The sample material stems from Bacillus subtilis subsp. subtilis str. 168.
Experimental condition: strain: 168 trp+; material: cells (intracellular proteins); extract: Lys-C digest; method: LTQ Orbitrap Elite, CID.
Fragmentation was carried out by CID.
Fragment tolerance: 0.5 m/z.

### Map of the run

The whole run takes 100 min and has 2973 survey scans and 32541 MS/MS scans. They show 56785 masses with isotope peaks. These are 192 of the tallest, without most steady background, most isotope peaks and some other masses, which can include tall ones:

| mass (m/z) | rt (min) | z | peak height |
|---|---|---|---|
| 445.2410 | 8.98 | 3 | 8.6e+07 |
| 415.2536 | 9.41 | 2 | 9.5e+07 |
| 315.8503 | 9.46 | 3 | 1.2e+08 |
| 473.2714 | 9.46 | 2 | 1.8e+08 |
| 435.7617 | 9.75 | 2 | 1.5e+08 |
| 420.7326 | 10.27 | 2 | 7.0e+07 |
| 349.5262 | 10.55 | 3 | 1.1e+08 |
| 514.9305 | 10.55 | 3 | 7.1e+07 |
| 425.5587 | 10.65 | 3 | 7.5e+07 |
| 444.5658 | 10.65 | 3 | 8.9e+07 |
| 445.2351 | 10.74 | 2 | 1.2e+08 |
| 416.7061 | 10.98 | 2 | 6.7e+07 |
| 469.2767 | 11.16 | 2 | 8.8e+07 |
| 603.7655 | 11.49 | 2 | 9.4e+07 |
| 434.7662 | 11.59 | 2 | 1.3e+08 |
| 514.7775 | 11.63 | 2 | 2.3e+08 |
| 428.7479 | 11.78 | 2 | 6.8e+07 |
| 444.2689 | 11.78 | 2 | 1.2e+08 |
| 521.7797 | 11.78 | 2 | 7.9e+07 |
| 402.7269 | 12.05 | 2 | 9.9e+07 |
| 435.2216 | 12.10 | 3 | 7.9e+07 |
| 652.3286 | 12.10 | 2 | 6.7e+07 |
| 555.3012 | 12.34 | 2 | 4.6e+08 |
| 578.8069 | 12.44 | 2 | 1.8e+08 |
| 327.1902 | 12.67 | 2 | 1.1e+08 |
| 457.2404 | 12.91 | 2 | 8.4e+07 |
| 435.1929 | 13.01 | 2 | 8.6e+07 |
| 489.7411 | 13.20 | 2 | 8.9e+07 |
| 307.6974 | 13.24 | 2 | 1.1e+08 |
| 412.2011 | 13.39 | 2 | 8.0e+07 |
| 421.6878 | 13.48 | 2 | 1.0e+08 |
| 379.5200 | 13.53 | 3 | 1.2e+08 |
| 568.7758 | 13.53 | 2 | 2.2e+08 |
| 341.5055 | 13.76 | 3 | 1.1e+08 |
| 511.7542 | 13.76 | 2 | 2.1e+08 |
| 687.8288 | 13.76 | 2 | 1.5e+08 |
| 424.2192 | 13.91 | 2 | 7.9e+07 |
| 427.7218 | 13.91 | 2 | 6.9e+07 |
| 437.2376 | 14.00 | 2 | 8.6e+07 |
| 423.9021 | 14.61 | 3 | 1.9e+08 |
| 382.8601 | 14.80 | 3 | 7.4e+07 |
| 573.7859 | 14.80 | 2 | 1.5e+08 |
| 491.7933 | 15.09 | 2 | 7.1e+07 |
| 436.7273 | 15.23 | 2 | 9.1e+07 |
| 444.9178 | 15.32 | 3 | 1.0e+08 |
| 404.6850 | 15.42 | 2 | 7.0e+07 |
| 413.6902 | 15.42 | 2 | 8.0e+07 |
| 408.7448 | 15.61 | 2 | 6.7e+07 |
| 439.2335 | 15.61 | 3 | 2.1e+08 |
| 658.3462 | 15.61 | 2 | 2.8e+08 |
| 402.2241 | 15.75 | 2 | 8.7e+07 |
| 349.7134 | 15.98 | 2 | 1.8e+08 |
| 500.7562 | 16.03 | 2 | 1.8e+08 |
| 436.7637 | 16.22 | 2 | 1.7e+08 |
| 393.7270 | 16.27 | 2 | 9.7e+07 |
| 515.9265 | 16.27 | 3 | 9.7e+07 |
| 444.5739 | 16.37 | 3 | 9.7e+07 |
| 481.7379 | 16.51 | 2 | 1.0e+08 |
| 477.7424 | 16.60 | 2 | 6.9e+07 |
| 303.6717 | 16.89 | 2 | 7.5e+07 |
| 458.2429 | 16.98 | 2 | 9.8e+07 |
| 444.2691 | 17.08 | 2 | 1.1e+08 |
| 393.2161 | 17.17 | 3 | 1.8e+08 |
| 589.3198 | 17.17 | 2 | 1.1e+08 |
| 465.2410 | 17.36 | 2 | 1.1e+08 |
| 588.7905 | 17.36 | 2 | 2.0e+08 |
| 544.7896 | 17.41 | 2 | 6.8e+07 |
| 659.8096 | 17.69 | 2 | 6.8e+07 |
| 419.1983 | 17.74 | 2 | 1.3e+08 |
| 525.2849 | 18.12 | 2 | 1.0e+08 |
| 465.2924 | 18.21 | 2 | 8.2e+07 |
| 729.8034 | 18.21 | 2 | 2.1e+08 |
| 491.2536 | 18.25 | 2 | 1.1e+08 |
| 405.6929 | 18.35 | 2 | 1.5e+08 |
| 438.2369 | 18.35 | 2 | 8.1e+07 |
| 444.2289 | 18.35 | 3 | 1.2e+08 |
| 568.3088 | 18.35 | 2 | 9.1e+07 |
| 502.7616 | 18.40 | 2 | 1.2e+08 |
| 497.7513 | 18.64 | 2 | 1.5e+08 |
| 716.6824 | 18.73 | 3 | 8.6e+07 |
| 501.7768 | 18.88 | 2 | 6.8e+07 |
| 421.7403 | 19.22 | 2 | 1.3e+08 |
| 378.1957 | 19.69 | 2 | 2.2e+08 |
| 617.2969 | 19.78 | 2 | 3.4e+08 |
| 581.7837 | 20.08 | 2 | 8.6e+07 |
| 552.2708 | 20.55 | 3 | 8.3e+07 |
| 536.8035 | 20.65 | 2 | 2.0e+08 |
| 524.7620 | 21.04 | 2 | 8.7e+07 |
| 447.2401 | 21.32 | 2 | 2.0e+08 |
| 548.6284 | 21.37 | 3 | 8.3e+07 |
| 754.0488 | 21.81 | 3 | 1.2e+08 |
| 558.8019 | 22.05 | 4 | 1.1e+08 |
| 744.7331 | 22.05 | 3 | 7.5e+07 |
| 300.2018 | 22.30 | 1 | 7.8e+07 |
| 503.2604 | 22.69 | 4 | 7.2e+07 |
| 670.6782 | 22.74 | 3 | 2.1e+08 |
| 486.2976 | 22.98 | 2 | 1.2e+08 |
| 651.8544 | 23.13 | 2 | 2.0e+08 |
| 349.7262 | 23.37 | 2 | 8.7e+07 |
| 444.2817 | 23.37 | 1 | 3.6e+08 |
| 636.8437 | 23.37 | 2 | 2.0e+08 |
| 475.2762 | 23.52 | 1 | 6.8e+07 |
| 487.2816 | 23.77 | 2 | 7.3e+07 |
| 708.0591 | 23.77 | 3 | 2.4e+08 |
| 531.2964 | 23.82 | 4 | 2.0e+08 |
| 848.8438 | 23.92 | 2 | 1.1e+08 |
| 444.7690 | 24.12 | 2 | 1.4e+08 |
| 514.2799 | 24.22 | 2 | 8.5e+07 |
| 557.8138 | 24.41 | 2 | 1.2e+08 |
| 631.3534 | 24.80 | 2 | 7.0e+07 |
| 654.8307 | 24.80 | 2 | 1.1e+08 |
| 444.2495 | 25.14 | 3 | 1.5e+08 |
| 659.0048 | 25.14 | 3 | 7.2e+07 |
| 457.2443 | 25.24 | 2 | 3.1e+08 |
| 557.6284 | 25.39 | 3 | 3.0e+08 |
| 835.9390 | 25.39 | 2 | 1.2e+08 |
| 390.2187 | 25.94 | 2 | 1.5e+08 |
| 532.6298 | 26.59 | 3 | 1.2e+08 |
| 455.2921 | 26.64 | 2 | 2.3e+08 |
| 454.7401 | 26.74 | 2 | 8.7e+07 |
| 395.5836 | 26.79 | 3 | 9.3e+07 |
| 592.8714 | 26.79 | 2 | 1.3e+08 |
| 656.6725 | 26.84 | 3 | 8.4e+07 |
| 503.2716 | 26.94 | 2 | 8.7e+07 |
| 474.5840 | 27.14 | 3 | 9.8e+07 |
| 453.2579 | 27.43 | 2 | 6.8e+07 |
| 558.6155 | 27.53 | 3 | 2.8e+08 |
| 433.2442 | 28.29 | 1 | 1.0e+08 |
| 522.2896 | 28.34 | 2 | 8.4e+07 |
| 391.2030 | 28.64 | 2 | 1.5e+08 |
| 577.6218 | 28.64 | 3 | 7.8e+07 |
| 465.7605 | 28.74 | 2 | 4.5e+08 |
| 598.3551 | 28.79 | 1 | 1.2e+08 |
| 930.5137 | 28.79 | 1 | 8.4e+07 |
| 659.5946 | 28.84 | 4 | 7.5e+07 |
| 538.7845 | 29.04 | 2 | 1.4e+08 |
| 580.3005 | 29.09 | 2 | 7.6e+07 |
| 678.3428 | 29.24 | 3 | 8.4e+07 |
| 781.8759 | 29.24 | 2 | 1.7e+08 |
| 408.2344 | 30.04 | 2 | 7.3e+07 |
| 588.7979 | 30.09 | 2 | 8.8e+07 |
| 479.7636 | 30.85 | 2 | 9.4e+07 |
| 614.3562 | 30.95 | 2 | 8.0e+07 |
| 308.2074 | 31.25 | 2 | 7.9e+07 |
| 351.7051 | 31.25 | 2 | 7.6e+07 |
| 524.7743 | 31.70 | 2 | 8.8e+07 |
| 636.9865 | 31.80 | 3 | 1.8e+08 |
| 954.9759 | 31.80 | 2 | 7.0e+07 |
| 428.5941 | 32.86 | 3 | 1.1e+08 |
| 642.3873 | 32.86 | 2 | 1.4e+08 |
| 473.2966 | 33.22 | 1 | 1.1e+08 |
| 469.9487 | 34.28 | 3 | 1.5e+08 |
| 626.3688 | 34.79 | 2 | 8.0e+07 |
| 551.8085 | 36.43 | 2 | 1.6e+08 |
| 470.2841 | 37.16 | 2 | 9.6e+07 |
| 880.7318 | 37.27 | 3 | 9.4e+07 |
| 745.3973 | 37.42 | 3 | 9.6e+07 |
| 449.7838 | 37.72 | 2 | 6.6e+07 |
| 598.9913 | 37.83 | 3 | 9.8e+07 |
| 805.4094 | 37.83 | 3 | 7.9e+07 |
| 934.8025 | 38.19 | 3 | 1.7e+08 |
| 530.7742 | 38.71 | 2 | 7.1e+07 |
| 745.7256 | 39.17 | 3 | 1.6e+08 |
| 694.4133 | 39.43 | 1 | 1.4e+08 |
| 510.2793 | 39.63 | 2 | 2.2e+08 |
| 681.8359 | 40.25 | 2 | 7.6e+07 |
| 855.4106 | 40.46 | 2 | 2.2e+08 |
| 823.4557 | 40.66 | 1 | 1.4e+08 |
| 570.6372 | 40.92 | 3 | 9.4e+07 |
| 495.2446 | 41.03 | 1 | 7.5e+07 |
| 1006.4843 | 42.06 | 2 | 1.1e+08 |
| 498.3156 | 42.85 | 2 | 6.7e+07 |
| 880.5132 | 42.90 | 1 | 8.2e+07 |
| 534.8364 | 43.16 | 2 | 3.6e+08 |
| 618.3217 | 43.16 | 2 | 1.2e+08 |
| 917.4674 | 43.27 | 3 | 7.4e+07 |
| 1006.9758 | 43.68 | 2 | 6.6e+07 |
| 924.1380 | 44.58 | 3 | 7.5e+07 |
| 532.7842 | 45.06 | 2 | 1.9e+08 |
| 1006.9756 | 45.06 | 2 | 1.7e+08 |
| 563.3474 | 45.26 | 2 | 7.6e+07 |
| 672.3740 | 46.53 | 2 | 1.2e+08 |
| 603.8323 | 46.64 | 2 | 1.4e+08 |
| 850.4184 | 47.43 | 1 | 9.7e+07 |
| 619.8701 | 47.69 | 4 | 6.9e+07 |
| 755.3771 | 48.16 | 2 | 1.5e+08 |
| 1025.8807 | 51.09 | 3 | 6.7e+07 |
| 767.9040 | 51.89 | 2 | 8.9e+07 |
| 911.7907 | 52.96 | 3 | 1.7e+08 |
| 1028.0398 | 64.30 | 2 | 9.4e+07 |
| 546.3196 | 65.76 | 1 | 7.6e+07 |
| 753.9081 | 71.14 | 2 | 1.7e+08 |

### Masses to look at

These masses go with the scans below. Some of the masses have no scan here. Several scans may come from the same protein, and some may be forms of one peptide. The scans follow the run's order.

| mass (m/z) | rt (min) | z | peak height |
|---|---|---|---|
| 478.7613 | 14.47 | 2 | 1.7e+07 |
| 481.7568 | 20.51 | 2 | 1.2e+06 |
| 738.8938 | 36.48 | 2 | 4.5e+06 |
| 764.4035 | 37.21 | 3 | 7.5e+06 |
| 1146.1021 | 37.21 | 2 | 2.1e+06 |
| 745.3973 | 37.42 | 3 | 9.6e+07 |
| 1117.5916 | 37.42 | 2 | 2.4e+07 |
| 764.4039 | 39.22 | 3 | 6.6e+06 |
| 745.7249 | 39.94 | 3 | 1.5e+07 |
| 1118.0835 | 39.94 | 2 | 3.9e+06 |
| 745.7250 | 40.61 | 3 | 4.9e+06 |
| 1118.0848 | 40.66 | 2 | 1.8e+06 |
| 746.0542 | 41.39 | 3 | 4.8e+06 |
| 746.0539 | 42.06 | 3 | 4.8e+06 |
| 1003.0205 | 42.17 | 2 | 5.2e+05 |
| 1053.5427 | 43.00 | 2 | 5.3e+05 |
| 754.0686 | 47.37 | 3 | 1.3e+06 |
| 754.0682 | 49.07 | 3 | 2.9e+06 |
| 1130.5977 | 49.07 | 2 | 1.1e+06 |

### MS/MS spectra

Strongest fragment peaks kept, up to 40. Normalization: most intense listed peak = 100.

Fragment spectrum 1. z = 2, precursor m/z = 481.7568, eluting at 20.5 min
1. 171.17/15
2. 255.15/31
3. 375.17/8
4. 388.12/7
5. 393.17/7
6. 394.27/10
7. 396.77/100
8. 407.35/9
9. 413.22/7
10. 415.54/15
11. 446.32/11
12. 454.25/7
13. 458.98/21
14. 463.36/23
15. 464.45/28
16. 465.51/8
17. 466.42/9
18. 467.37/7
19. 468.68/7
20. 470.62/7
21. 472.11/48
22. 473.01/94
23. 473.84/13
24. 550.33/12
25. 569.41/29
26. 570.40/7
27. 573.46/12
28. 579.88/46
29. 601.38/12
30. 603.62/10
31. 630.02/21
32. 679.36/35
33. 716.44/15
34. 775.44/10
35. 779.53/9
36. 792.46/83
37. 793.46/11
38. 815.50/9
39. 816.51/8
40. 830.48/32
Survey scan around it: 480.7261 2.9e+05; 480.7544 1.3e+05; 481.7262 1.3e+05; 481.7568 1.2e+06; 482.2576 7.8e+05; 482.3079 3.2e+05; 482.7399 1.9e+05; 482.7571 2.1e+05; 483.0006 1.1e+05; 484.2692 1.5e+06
Call: AVIERFNN - near certain
Protein: Small ribosomal subunit protein bS6 (rpsF, P21468)
Ion assignments: 171.17 b2; 394.27 y3; 396.77 y6(2+); 413.22 b4; 446.32 y7(2+); 473.01 p-H2O(2+); 550.33 y4; 569.41 b5; 570.40 b5 isotope; 679.36 y5; 716.44 b6; 775.44 y6-NH3; 792.46 y6; 793.46 y6 isotope; 830.48 b7

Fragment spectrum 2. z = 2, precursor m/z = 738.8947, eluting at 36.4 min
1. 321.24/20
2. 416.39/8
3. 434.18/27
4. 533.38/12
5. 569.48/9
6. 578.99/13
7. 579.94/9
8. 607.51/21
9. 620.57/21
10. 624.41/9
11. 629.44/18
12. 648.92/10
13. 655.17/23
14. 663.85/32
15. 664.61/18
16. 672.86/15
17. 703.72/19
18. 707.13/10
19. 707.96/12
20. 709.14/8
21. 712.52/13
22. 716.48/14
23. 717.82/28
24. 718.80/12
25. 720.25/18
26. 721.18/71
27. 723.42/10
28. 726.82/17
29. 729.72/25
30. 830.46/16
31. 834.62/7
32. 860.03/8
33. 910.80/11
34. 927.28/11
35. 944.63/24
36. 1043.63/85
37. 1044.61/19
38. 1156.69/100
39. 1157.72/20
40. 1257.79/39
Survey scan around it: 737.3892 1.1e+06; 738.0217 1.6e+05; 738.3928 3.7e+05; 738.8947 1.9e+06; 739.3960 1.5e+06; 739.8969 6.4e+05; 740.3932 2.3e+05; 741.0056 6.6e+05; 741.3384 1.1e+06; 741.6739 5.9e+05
Against scan 1, this peptide measures about 514.28 Da heavier. Recurring here: scan 1's b5, b6 and b7. Shifted by that mass, divided by the ion's charge: that scan's y7(2+) to 703.72 (y12(2+) here).
Call: AVIERFNNVLTSN - near certain
Protein: Small ribosomal subunit protein bS6 (rpsF, P21468)
Ion assignments: 321.24 y3; 416.39 y4-H2O; 434.18 y4; 533.38 y5; 569.48 b5; 578.99 b10(2+); 629.44 b11(2+) or y6-H2O; 703.72 y12(2+); 716.48 b6; 830.46 b7; 944.63 b8; 1043.63 b9; 1044.61 b9 isotope; 1156.69 b10; 1157.72 b10 isotope; 1257.79 b11

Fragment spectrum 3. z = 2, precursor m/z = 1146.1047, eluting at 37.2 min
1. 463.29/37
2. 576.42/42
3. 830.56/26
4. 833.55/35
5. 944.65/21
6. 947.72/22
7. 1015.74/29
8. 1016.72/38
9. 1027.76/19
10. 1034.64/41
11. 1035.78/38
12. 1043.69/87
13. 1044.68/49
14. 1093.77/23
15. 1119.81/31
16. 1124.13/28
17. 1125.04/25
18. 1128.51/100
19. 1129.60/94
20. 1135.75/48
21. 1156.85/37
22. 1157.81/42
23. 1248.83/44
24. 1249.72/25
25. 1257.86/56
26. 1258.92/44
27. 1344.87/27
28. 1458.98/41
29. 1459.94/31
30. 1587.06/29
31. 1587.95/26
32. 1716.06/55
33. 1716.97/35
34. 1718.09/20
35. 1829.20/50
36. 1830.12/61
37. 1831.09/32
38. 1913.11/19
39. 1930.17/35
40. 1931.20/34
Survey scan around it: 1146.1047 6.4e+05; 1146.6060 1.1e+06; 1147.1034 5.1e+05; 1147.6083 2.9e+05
Call: no confident match

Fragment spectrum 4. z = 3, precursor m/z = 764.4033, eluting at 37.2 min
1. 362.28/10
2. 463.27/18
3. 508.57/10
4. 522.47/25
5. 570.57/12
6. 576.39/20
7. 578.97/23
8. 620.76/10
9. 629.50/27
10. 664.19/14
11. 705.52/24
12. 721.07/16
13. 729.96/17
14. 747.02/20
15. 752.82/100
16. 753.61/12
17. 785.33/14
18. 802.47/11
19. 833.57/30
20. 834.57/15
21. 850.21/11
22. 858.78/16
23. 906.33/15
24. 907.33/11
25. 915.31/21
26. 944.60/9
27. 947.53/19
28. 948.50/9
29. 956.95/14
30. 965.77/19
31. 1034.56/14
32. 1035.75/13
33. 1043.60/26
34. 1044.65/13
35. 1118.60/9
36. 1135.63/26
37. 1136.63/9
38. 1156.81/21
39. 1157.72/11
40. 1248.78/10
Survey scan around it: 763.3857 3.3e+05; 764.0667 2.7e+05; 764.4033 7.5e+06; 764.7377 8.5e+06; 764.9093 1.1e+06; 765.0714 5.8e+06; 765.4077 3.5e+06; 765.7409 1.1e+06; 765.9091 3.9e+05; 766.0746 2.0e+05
Call: no confident match

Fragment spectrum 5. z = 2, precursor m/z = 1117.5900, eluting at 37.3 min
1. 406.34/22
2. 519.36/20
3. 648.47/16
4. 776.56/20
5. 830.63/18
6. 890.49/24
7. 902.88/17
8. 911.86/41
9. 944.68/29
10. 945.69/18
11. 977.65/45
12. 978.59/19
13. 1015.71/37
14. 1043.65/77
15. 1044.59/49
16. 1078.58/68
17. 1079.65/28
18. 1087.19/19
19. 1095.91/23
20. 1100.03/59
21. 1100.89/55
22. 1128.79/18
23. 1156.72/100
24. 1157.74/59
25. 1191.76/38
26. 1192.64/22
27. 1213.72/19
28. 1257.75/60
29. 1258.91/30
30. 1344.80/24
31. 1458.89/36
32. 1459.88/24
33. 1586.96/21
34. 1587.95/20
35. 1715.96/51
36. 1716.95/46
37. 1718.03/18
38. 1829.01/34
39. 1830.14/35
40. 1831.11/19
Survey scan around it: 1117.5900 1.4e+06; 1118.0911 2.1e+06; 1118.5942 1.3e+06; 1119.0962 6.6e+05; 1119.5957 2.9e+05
Relative to scan 2, the neutral mass is about 757.39 Da heavier. The peaks in common include that scan's b7, b8, b9, b10 and b11. Moved by the same mass: scan 2's y3 to 1078.58 (y11 here), y4 to 1191.76 (y12 here).
Call: AVIERFNNVLTSNGAEITGTK - near certain
Protein: Small ribosomal subunit protein bS6 (rpsF, P21468)
Ion assignments: 406.34 y4; 519.36 y5; 648.47 y6; 776.56 y8; 830.63 b7; 890.49 y9; 911.86 y17(2+); 944.68 b8; 945.69 b8 isotope; 977.65 y10; 978.59 y10 isotope; 1043.65 b9; 1044.59 b9 isotope; 1078.58 y11; 1079.65 y11 isotope; 1128.79 a10; 1156.72 b10; 1157.74 b10 isotope; 1191.76 y12; 1192.64 y12 isotope; 1257.75 b11; 1258.91 b11 isotope; 1344.80 b12; 1458.89 b13; 1459.88 b13 isotope; 1586.96 b15; 1587.95 b15 isotope; 1715.96 b16; 1716.95 b16 isotope; 1829.01 b17; 1830.14 b17 isotope

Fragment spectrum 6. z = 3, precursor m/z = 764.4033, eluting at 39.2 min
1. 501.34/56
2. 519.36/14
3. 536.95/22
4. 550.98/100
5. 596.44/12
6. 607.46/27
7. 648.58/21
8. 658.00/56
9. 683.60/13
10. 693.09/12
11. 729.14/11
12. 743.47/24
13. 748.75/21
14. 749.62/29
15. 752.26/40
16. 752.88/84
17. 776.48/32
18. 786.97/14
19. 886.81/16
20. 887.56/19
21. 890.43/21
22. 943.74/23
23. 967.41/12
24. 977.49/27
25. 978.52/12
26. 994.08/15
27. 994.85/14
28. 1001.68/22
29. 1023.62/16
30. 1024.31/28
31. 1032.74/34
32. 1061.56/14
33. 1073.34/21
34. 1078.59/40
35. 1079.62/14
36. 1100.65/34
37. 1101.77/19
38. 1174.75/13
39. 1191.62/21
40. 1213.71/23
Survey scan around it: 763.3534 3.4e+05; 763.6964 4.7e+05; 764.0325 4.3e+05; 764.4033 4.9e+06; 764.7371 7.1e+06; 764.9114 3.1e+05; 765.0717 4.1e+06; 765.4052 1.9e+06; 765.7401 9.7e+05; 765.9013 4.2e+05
Against scan 5, this peptide measures about 57.02 Da heavier. Shared peaks include that scan's y5, y8, y9, y10, y11 and y12. Moved by the same mass: that scan's b7 to 887.56, b8 to 1001.68, b9 to 1100.65, b10 to 1213.71.
Call: [+57.0215]-AVIERFNNVLTSNGAEITGTK - toss-up; or AVIE[+57.0215]RFNNVLTSNGAEITGTK - long shot
Too few site-determining ions to place the modification firmly.
Protein: Small ribosomal subunit protein bS6 (rpsF, P21468), if the peptide is right
Ion assignments, assuming the first: 501.34 b8(2+) or y5-H2O; 519.36 y5; 550.98 b9(2+); 596.44 y12(2+); 607.46 b10(2+); 658.00 b11(2+); 749.62 b13-H2O(2+); 776.48 y8; 786.97 b14(2+); 887.56 b7; 890.43 y9; 943.74 b17(2+); 977.49 y10; 978.52 y10 isotope; 994.08 b18(2+); 1001.68 b8; 1023.62 y19-H2O(2+); 1032.74 y19(2+); 1061.56 y11-NH3; 1073.34 b20(2+) or y20-H2O(2+); 1078.59 y11; 1079.62 y11 isotope; 1100.65 b9; 1101.77 b9 isotope; 1191.62 y12; 1213.71 b10

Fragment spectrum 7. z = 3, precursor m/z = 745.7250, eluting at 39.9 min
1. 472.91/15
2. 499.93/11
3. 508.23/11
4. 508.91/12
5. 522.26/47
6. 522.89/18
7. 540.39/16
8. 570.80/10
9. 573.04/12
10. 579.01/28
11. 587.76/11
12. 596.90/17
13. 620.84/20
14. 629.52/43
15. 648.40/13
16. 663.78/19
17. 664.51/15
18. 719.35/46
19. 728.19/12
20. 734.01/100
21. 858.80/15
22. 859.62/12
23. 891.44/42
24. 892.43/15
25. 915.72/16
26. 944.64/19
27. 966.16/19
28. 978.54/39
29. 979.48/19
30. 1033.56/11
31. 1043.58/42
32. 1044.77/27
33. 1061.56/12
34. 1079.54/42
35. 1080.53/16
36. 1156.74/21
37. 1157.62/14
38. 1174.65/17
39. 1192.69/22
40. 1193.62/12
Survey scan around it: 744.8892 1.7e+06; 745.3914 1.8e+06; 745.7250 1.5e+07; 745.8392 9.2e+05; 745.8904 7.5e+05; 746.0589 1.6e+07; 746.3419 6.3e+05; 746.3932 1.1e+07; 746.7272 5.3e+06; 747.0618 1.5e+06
Relative to scan 5, this peptide measures about 0.99 Da heavier. The peaks in common include scan 5's b8, b9, b10 and y6.
Call: AVIERFNNVLTSN[+0.9840]GAEITGTK - very likely
Protein: Small ribosomal subunit protein bS6 (rpsF, P21468)
Ion assignments: 472.91 b8(2+); 522.26 b9(2+); 540.39 y11(2+); 579.01 b10(2+); 596.90 y12(2+); 629.52 b11(2+); 648.40 y6; 719.35 y7; 891.44 y9; 892.43 y9 isotope; 915.72 b17(2+); 944.64 b8; 966.16 b18(2+); 978.54 y10; 979.48 y10 isotope; 1043.58 b9; 1044.77 b9 isotope; 1061.56 y11-H2O; 1079.54 y11; 1080.53 y11 isotope; 1156.74 b10; 1157.62 b10 isotope; 1174.65 y12-H2O; 1192.69 y12; 1193.62 y12 isotope

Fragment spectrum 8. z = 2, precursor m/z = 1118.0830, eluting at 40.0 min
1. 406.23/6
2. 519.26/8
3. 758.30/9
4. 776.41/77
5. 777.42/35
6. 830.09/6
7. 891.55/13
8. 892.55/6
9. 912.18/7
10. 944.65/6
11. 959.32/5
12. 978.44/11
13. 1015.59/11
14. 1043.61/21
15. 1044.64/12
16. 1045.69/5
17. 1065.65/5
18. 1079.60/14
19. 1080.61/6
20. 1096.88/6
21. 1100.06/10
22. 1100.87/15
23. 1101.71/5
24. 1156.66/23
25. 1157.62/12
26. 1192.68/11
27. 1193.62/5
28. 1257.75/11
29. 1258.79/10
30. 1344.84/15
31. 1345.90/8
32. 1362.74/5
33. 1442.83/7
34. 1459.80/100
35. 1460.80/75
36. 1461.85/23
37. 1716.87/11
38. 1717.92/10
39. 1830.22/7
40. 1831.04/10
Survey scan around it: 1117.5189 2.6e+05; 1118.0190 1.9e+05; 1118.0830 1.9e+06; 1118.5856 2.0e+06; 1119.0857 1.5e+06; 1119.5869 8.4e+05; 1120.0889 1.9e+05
The same neutral mass as scan 7, in a different charge state and at about the same time. Recurring here: that scan's b8, b9, b10, y9, y10, y11 and y12.
Call: AVIERFNNVLTSN[+0.9840]GAEITGTK - near certain
Protein: Small ribosomal subunit protein bS6 (rpsF, P21468)
Ion assignments: 406.23 y4; 519.26 y5; 776.41 y8; 777.42 y8 isotope; 891.55 y9; 892.55 y9 isotope; 912.18 y17(2+); 944.65 b8; 978.44 y10; 1015.59 a9; 1043.61 b9; 1044.64 b9 isotope; 1079.60 y11; 1080.61 y11 isotope; 1156.66 b10; 1157.62 b10 isotope; 1192.68 y12; 1193.62 y12 isotope; 1257.75 b11; 1258.79 b11 isotope; 1344.84 b12; 1345.90 b12 isotope; 1442.83 b13-NH3; 1459.80 b13; 1460.80 b13 isotope; 1716.87 b16; 1717.92 b16 isotope

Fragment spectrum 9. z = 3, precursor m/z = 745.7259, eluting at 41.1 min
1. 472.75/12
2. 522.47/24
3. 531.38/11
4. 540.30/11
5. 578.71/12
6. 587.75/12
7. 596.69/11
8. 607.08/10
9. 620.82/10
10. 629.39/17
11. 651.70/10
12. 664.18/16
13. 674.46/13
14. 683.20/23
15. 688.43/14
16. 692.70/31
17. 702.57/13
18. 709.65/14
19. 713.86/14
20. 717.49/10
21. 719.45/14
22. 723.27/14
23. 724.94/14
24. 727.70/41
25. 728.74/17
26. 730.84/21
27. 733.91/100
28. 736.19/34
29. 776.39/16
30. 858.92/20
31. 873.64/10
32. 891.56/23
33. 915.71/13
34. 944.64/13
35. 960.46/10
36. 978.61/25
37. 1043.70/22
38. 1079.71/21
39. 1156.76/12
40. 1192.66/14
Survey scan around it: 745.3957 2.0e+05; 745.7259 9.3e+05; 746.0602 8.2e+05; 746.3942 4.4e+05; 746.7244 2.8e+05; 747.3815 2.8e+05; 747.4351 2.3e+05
The same precursor as scan 7. Recurring here: that scan's b11(2+), b17(2+), y7, y9, y10, y11, y11(2+) and y12.
Call: AVIERFNNVLTSN[+0.9840]GAEITGTK - very likely
Protein: Small ribosomal subunit protein bS6 (rpsF, P21468)
Ion assignments: 522.47 b9(2+); 540.30 y11(2+); 629.39 b11(2+); 651.70 y18(3+); 664.18 b12-H2O(2+); 719.45 y7; 730.84 b13(2+); 776.39 y8; 858.92 b16(2+); 891.56 y9; 915.71 b17(2+); 944.64 b8; 978.61 y10; 1043.70 b9; 1079.71 y11; 1156.76 b10; 1192.66 y12

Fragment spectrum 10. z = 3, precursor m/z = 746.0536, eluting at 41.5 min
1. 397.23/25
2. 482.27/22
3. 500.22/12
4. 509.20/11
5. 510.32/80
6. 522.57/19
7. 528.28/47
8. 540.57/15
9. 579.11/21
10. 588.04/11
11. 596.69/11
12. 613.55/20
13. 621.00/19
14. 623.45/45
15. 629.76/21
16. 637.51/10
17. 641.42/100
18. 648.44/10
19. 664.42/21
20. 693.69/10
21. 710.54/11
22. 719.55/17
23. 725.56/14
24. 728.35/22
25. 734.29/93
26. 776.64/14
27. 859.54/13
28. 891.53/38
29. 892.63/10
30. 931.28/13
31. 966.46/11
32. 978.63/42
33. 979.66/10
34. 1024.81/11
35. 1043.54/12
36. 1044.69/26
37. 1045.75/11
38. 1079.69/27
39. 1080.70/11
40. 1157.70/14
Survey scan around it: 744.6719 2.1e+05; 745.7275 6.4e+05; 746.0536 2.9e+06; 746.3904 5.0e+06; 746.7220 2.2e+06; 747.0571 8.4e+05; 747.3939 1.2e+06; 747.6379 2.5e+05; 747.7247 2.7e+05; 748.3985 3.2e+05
Call: AVIERFNN[+0.9840]VLTSN[+0.9840]GAEITGTK - long shot; or AVIERFN[+0.9840]NVLTSN[+0.9840]GAEITGTK - long shot; or AVIER[+0.9840]FNNVLTSN[+0.9840]GAEITGTK - long shot
Too few site-determining ions to place the modification firmly.
Protein: Small ribosomal subunit protein bS6 (rpsF, P21468)
Ion assignments, assuming the first: 540.57 y11(2+); 588.04 y12-H2O(2+); 621.00 b11-H2O(2+); 637.51 y13-H2O(2+); 648.44 y6; 719.55 y7; 776.64 y8; 859.54 b16(2+); 891.53 y9; 892.63 y9 isotope; 978.63 y10; 979.66 y10 isotope; 1024.81 y19-H2O(2+); 1044.69 b9; 1079.69 y11; 1080.70 y11 isotope; 1157.70 b10

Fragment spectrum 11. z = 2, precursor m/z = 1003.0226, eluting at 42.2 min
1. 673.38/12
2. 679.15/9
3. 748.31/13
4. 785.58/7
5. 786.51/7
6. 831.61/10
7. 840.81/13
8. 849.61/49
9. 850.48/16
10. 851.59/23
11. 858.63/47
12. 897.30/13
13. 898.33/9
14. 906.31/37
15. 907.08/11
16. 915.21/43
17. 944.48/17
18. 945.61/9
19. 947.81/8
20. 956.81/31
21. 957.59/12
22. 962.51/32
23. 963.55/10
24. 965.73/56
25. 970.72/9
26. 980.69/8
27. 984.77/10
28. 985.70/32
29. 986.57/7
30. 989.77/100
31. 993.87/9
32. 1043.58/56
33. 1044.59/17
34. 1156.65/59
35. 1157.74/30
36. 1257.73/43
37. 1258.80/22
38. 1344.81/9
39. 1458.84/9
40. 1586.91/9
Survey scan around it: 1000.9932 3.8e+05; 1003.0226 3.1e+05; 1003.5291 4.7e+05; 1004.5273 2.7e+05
Compared with scan 5, the neutral mass is about 229.13 Da lighter. Recurring here: that scan's b8, b9, b10, b11, b12, b13 and b15. Moved by the same mass: that scan's y10 to 748.31 (y8 here), y12 to 962.51 (y10 here).
Call: AVIERFNNVLTSNGAEITG - near certain
Protein: Small ribosomal subunit protein bS6 (rpsF, P21468)
Ion assignments: 748.31 y8; 849.61 y9 or b16-H2O(2+); 858.63 b16(2+); 915.21 b17(2+); 944.48 b8; 945.61 b8 isotope; 962.51 y10; 963.55 y10 isotope; 965.73 b18(2+); 993.87 p-H2O(2+); 1043.58 b9; 1044.59 b9 isotope; 1156.65 b10; 1157.74 b10 isotope; 1257.73 b11; 1258.80 b11 isotope; 1344.81 b12; 1458.84 b13; 1586.91 b15

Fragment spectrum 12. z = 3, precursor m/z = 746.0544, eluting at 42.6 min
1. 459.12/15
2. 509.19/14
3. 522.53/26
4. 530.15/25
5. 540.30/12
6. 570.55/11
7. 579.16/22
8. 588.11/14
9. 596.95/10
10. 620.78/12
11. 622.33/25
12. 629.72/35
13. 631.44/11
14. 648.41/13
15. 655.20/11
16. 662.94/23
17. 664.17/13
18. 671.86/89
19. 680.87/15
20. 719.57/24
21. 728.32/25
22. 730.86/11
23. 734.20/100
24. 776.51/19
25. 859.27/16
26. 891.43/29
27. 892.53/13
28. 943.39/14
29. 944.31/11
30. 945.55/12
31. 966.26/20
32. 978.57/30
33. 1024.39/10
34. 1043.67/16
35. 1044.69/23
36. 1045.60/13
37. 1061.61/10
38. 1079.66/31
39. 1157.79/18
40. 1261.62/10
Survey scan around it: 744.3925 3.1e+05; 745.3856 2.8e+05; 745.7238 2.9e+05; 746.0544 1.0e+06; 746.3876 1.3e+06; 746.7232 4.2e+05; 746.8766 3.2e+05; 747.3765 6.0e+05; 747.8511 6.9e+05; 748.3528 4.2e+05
Call: AVIERFNN[+0.9840]VLTSN[+0.9840]GAEITGTK - long shot; or AVIER[+0.9840]FNNVLTSN[+0.9840]GAEITGTK - long shot; or AVIERFN[+0.9840]NVLTSN[+0.9840]GAEITGTK - long shot
Too few site-determining ions to place the modification firmly.
Protein: Small ribosomal subunit protein bS6 (rpsF, P21468)
Ion assignments, assuming the first: 540.30 y11(2+); 570.55 b10-H2O(2+); 588.11 y12-H2O(2+); 596.95 y12(2+); 629.72 b11(2+); 631.44 y6-NH3; 648.41 y6; 719.57 y7; 730.86 b13(2+); 776.51 y8; 891.43 y9; 892.53 y9 isotope; 945.55 b8; 978.57 y10; 1044.69 b9; 1061.61 y11-H2O; 1079.66 y11; 1157.79 b10

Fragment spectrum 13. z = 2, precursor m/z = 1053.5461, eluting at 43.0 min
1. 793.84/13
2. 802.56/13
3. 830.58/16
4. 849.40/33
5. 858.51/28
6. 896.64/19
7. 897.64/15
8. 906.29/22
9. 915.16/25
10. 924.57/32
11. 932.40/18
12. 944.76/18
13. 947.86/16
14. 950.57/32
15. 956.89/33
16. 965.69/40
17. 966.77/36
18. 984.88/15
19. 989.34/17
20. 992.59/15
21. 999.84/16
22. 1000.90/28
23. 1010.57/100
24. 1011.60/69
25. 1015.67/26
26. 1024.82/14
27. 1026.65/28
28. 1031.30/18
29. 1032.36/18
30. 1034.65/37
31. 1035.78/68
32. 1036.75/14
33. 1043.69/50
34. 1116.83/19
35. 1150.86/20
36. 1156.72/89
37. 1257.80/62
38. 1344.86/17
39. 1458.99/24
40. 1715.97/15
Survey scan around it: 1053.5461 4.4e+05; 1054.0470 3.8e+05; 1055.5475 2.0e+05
Against scan 11, this peptide measures about 101.05 Da heavier. Shared peaks include scan 11's b9, b10, b11, b12, b13, b16(2+), b17(2+) and b18(2+). Shifted by that mass: that scan's y8 to 849.40 (y9 here).
Call: AVIERFNNVLTSNGAEITGT - near certain
Protein: Small ribosomal subunit protein bS6 (rpsF, P21468)
Ion assignments: 802.56 a7; 830.58 b7; 849.40 y9; 858.51 b16(2+); 915.16 b17(2+); 944.76 b8; 950.57 y10; 965.69 b18(2+); 1015.67 a9; 1026.65 b9-NH3; 1043.69 b9; 1156.72 b10; 1257.80 b11; 1344.86 b12; 1458.99 b13; 1715.97 b16

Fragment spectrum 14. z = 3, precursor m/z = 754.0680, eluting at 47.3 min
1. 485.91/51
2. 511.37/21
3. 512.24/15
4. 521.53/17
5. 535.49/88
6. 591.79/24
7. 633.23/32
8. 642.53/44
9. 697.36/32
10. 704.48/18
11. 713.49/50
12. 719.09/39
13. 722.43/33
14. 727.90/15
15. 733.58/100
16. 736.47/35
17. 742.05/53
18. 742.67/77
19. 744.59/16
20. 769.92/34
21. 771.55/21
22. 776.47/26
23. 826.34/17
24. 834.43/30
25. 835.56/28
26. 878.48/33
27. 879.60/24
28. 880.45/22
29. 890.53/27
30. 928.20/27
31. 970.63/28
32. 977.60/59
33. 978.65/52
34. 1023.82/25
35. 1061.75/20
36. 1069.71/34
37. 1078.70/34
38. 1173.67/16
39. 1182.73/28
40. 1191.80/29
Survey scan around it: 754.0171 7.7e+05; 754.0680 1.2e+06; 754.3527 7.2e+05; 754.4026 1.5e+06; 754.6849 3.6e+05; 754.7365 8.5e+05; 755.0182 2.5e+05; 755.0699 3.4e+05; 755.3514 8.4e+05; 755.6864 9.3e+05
Relative to scan 5, the neutral mass is about 26.02 Da heavier. Shared peaks include that scan's y8, y9, y10, y11 and y12. Moved by the same mass: scan 5's b8 to 970.63, b9 to 1069.71, b10 to 1182.73.
Call: [+26.0157]-AVIERFNNVLTSNGAEITGTK - likely
Protein: Small ribosomal subunit protein bS6 (rpsF, P21468), if the peptide is right
Ion assignments: 485.91 b8(2+); 535.49 b9(2+); 591.79 b10(2+); 642.53 b11(2+); 742.67 b6; 771.55 b14(2+); 776.47 y8; 890.53 y9; 928.20 b17(2+); 970.63 b8; 977.60 y10; 1023.82 y19-H2O(2+); 1069.71 b9; 1078.70 y11; 1173.67 y12-H2O; 1182.73 b10; 1191.80 y12

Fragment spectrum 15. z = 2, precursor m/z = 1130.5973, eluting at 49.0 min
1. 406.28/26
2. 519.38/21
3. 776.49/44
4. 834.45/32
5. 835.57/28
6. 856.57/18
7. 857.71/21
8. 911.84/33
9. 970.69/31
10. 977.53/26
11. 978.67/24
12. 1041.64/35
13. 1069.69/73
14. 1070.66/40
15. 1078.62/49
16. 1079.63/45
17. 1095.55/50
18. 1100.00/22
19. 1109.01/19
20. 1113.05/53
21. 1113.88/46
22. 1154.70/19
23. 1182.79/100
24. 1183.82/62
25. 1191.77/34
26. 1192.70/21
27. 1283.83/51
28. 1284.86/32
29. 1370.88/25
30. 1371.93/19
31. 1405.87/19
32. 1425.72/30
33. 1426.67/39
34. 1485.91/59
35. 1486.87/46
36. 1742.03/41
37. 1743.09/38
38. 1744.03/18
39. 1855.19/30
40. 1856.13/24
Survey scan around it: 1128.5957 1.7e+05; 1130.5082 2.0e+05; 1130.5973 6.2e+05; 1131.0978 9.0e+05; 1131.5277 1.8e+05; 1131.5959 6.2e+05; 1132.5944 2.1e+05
Compared with scan 5, the neutral mass is about 26.01 Da heavier. Recurring here: that scan's y4, y5, y8, y10, y11, y12 and y17(2+). Moved by the same mass: scan 5's b7 to 856.57, b8 to 970.69, b9 to 1069.69, b10 to 1182.79, b11 to 1283.83.
Call: [+26.0157]-AVIERFNNVLTSNGAEITGTK - toss-up
Protein: Small ribosomal subunit protein bS6 (rpsF, P21468), if the peptide is right
Ion assignments: 406.28 y4; 519.38 y5; 776.49 y8; 856.57 b7; 911.84 y17(2+); 970.69 b8; 977.53 y10; 1069.69 b9; 1070.66 b9 isotope; 1078.62 y11; 1154.70 a10; 1182.79 b10; 1183.82 b10 isotope; 1191.77 y12; 1192.70 y12 isotope; 1283.83 b11; 1284.86 b11 isotope; 1370.88 b12; 1371.93 b12 isotope; 1742.03 b16; 1743.09 b16 isotope; 1855.19 b17; 1856.13 b17 isotope

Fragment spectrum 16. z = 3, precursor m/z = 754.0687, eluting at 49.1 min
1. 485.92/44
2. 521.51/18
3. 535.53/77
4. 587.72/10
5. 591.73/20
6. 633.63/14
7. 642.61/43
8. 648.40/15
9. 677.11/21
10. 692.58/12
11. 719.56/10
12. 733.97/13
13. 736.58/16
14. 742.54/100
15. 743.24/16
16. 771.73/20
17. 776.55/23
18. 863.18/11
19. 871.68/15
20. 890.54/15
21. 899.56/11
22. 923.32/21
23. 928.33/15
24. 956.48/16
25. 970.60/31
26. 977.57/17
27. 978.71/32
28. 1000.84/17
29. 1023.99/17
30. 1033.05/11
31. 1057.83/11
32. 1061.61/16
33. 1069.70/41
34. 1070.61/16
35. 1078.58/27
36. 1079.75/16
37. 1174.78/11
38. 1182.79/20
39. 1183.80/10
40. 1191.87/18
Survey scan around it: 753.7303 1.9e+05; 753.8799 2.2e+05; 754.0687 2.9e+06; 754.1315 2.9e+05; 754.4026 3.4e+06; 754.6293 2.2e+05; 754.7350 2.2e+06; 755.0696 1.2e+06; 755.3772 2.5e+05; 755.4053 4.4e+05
Relative to scan 5, the neutral mass is about 26.02 Da heavier. Shared peaks include that scan's y6, y8, y9, y10, y11 and y12. Shifted by that mass: that scan's b8 to 970.60, b9 to 1069.70, b10 to 1182.79.
Call: [+26.0157]-AVIERFNNVLTSNGAEITGTK - likely
Protein: Small ribosomal subunit protein bS6 (rpsF, P21468), if the peptide is right
Ion assignments: 485.92 b8(2+); 535.53 b9(2+); 633.63 b11-H2O(2+); 642.61 b11(2+); 648.40 y6; 677.11 b12-H2O(2+); 719.56 y7; 733.97 b13-H2O(2+); 742.54 b6; 743.24 b13(2+); 771.73 b14(2+); 776.55 y8; 871.68 b16(2+); 890.54 y9; 928.33 b17(2+); 970.60 b8; 977.57 y10; 978.71 b18(2+); 1057.83 b20(2+); 1061.61 y11-NH3; 1069.70 b9; 1070.61 b9 isotope; 1078.58 y11; 1079.75 y11 isotope; 1182.79 b10; 1183.80 b10 isotope; 1191.87 y12

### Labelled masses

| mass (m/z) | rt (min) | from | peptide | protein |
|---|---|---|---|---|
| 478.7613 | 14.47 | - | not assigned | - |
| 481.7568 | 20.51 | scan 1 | AVIERFNN | rpsF |
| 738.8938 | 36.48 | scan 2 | AVIERFNNVLTSN | rpsF |
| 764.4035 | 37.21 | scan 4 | not assigned | - |
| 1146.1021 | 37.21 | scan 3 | not assigned | - |
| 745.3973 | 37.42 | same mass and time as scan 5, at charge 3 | AVIERFNNVLTSNGAEITGTK | rpsF |
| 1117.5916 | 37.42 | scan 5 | AVIERFNNVLTSNGAEITGTK | rpsF |
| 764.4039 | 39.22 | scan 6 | [+57.0215]-AVIERFNNVLTSNGAEITGTK (uncertain) | rpsF, if the peptide is right |
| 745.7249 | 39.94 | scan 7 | AVIERFNNVLTSN[+0.9840]GAEITGTK | rpsF |
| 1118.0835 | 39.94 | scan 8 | AVIERFNNVLTSN[+0.9840]GAEITGTK | rpsF |
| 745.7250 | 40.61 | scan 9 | AVIERFNNVLTSN[+0.9840]GAEITGTK | rpsF |
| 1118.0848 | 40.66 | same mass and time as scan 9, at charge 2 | AVIERFNNVLTSN[+0.9840]GAEITGTK | rpsF |
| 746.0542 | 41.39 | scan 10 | AVIERFNN[+0.9840]VLTSN[+0.9840]GAEITGTK (site uncertain) | rpsF |
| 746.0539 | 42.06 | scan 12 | AVIERFNN[+0.9840]VLTSN[+0.9840]GAEITGTK (site uncertain) | rpsF |
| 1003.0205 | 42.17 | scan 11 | AVIERFNNVLTSNGAEITG | rpsF |
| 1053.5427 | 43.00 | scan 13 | AVIERFNNVLTSNGAEITGT | rpsF |
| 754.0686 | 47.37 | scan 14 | [+26.0157]-AVIERFNNVLTSNGAEITGTK (uncertain) | rpsF, if the peptide is right |
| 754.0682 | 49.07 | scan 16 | [+26.0157]-AVIERFNNVLTSNGAEITGTK (uncertain) | rpsF, if the peptide is right |
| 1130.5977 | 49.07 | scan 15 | [+26.0157]-AVIERFNNVLTSNGAEITGTK (uncertain) | rpsF, if the peptide is right |

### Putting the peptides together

- Scans 1, 2, 5, 7, 8, 9, 10, 11, 12 and 13: 5 peptides of Small ribosomal subunit protein bS6 (rpsF, P21468). These scans cover residues 21-41 of its 95 residues. Scans 6, 14, 15 and 16 may belong here too.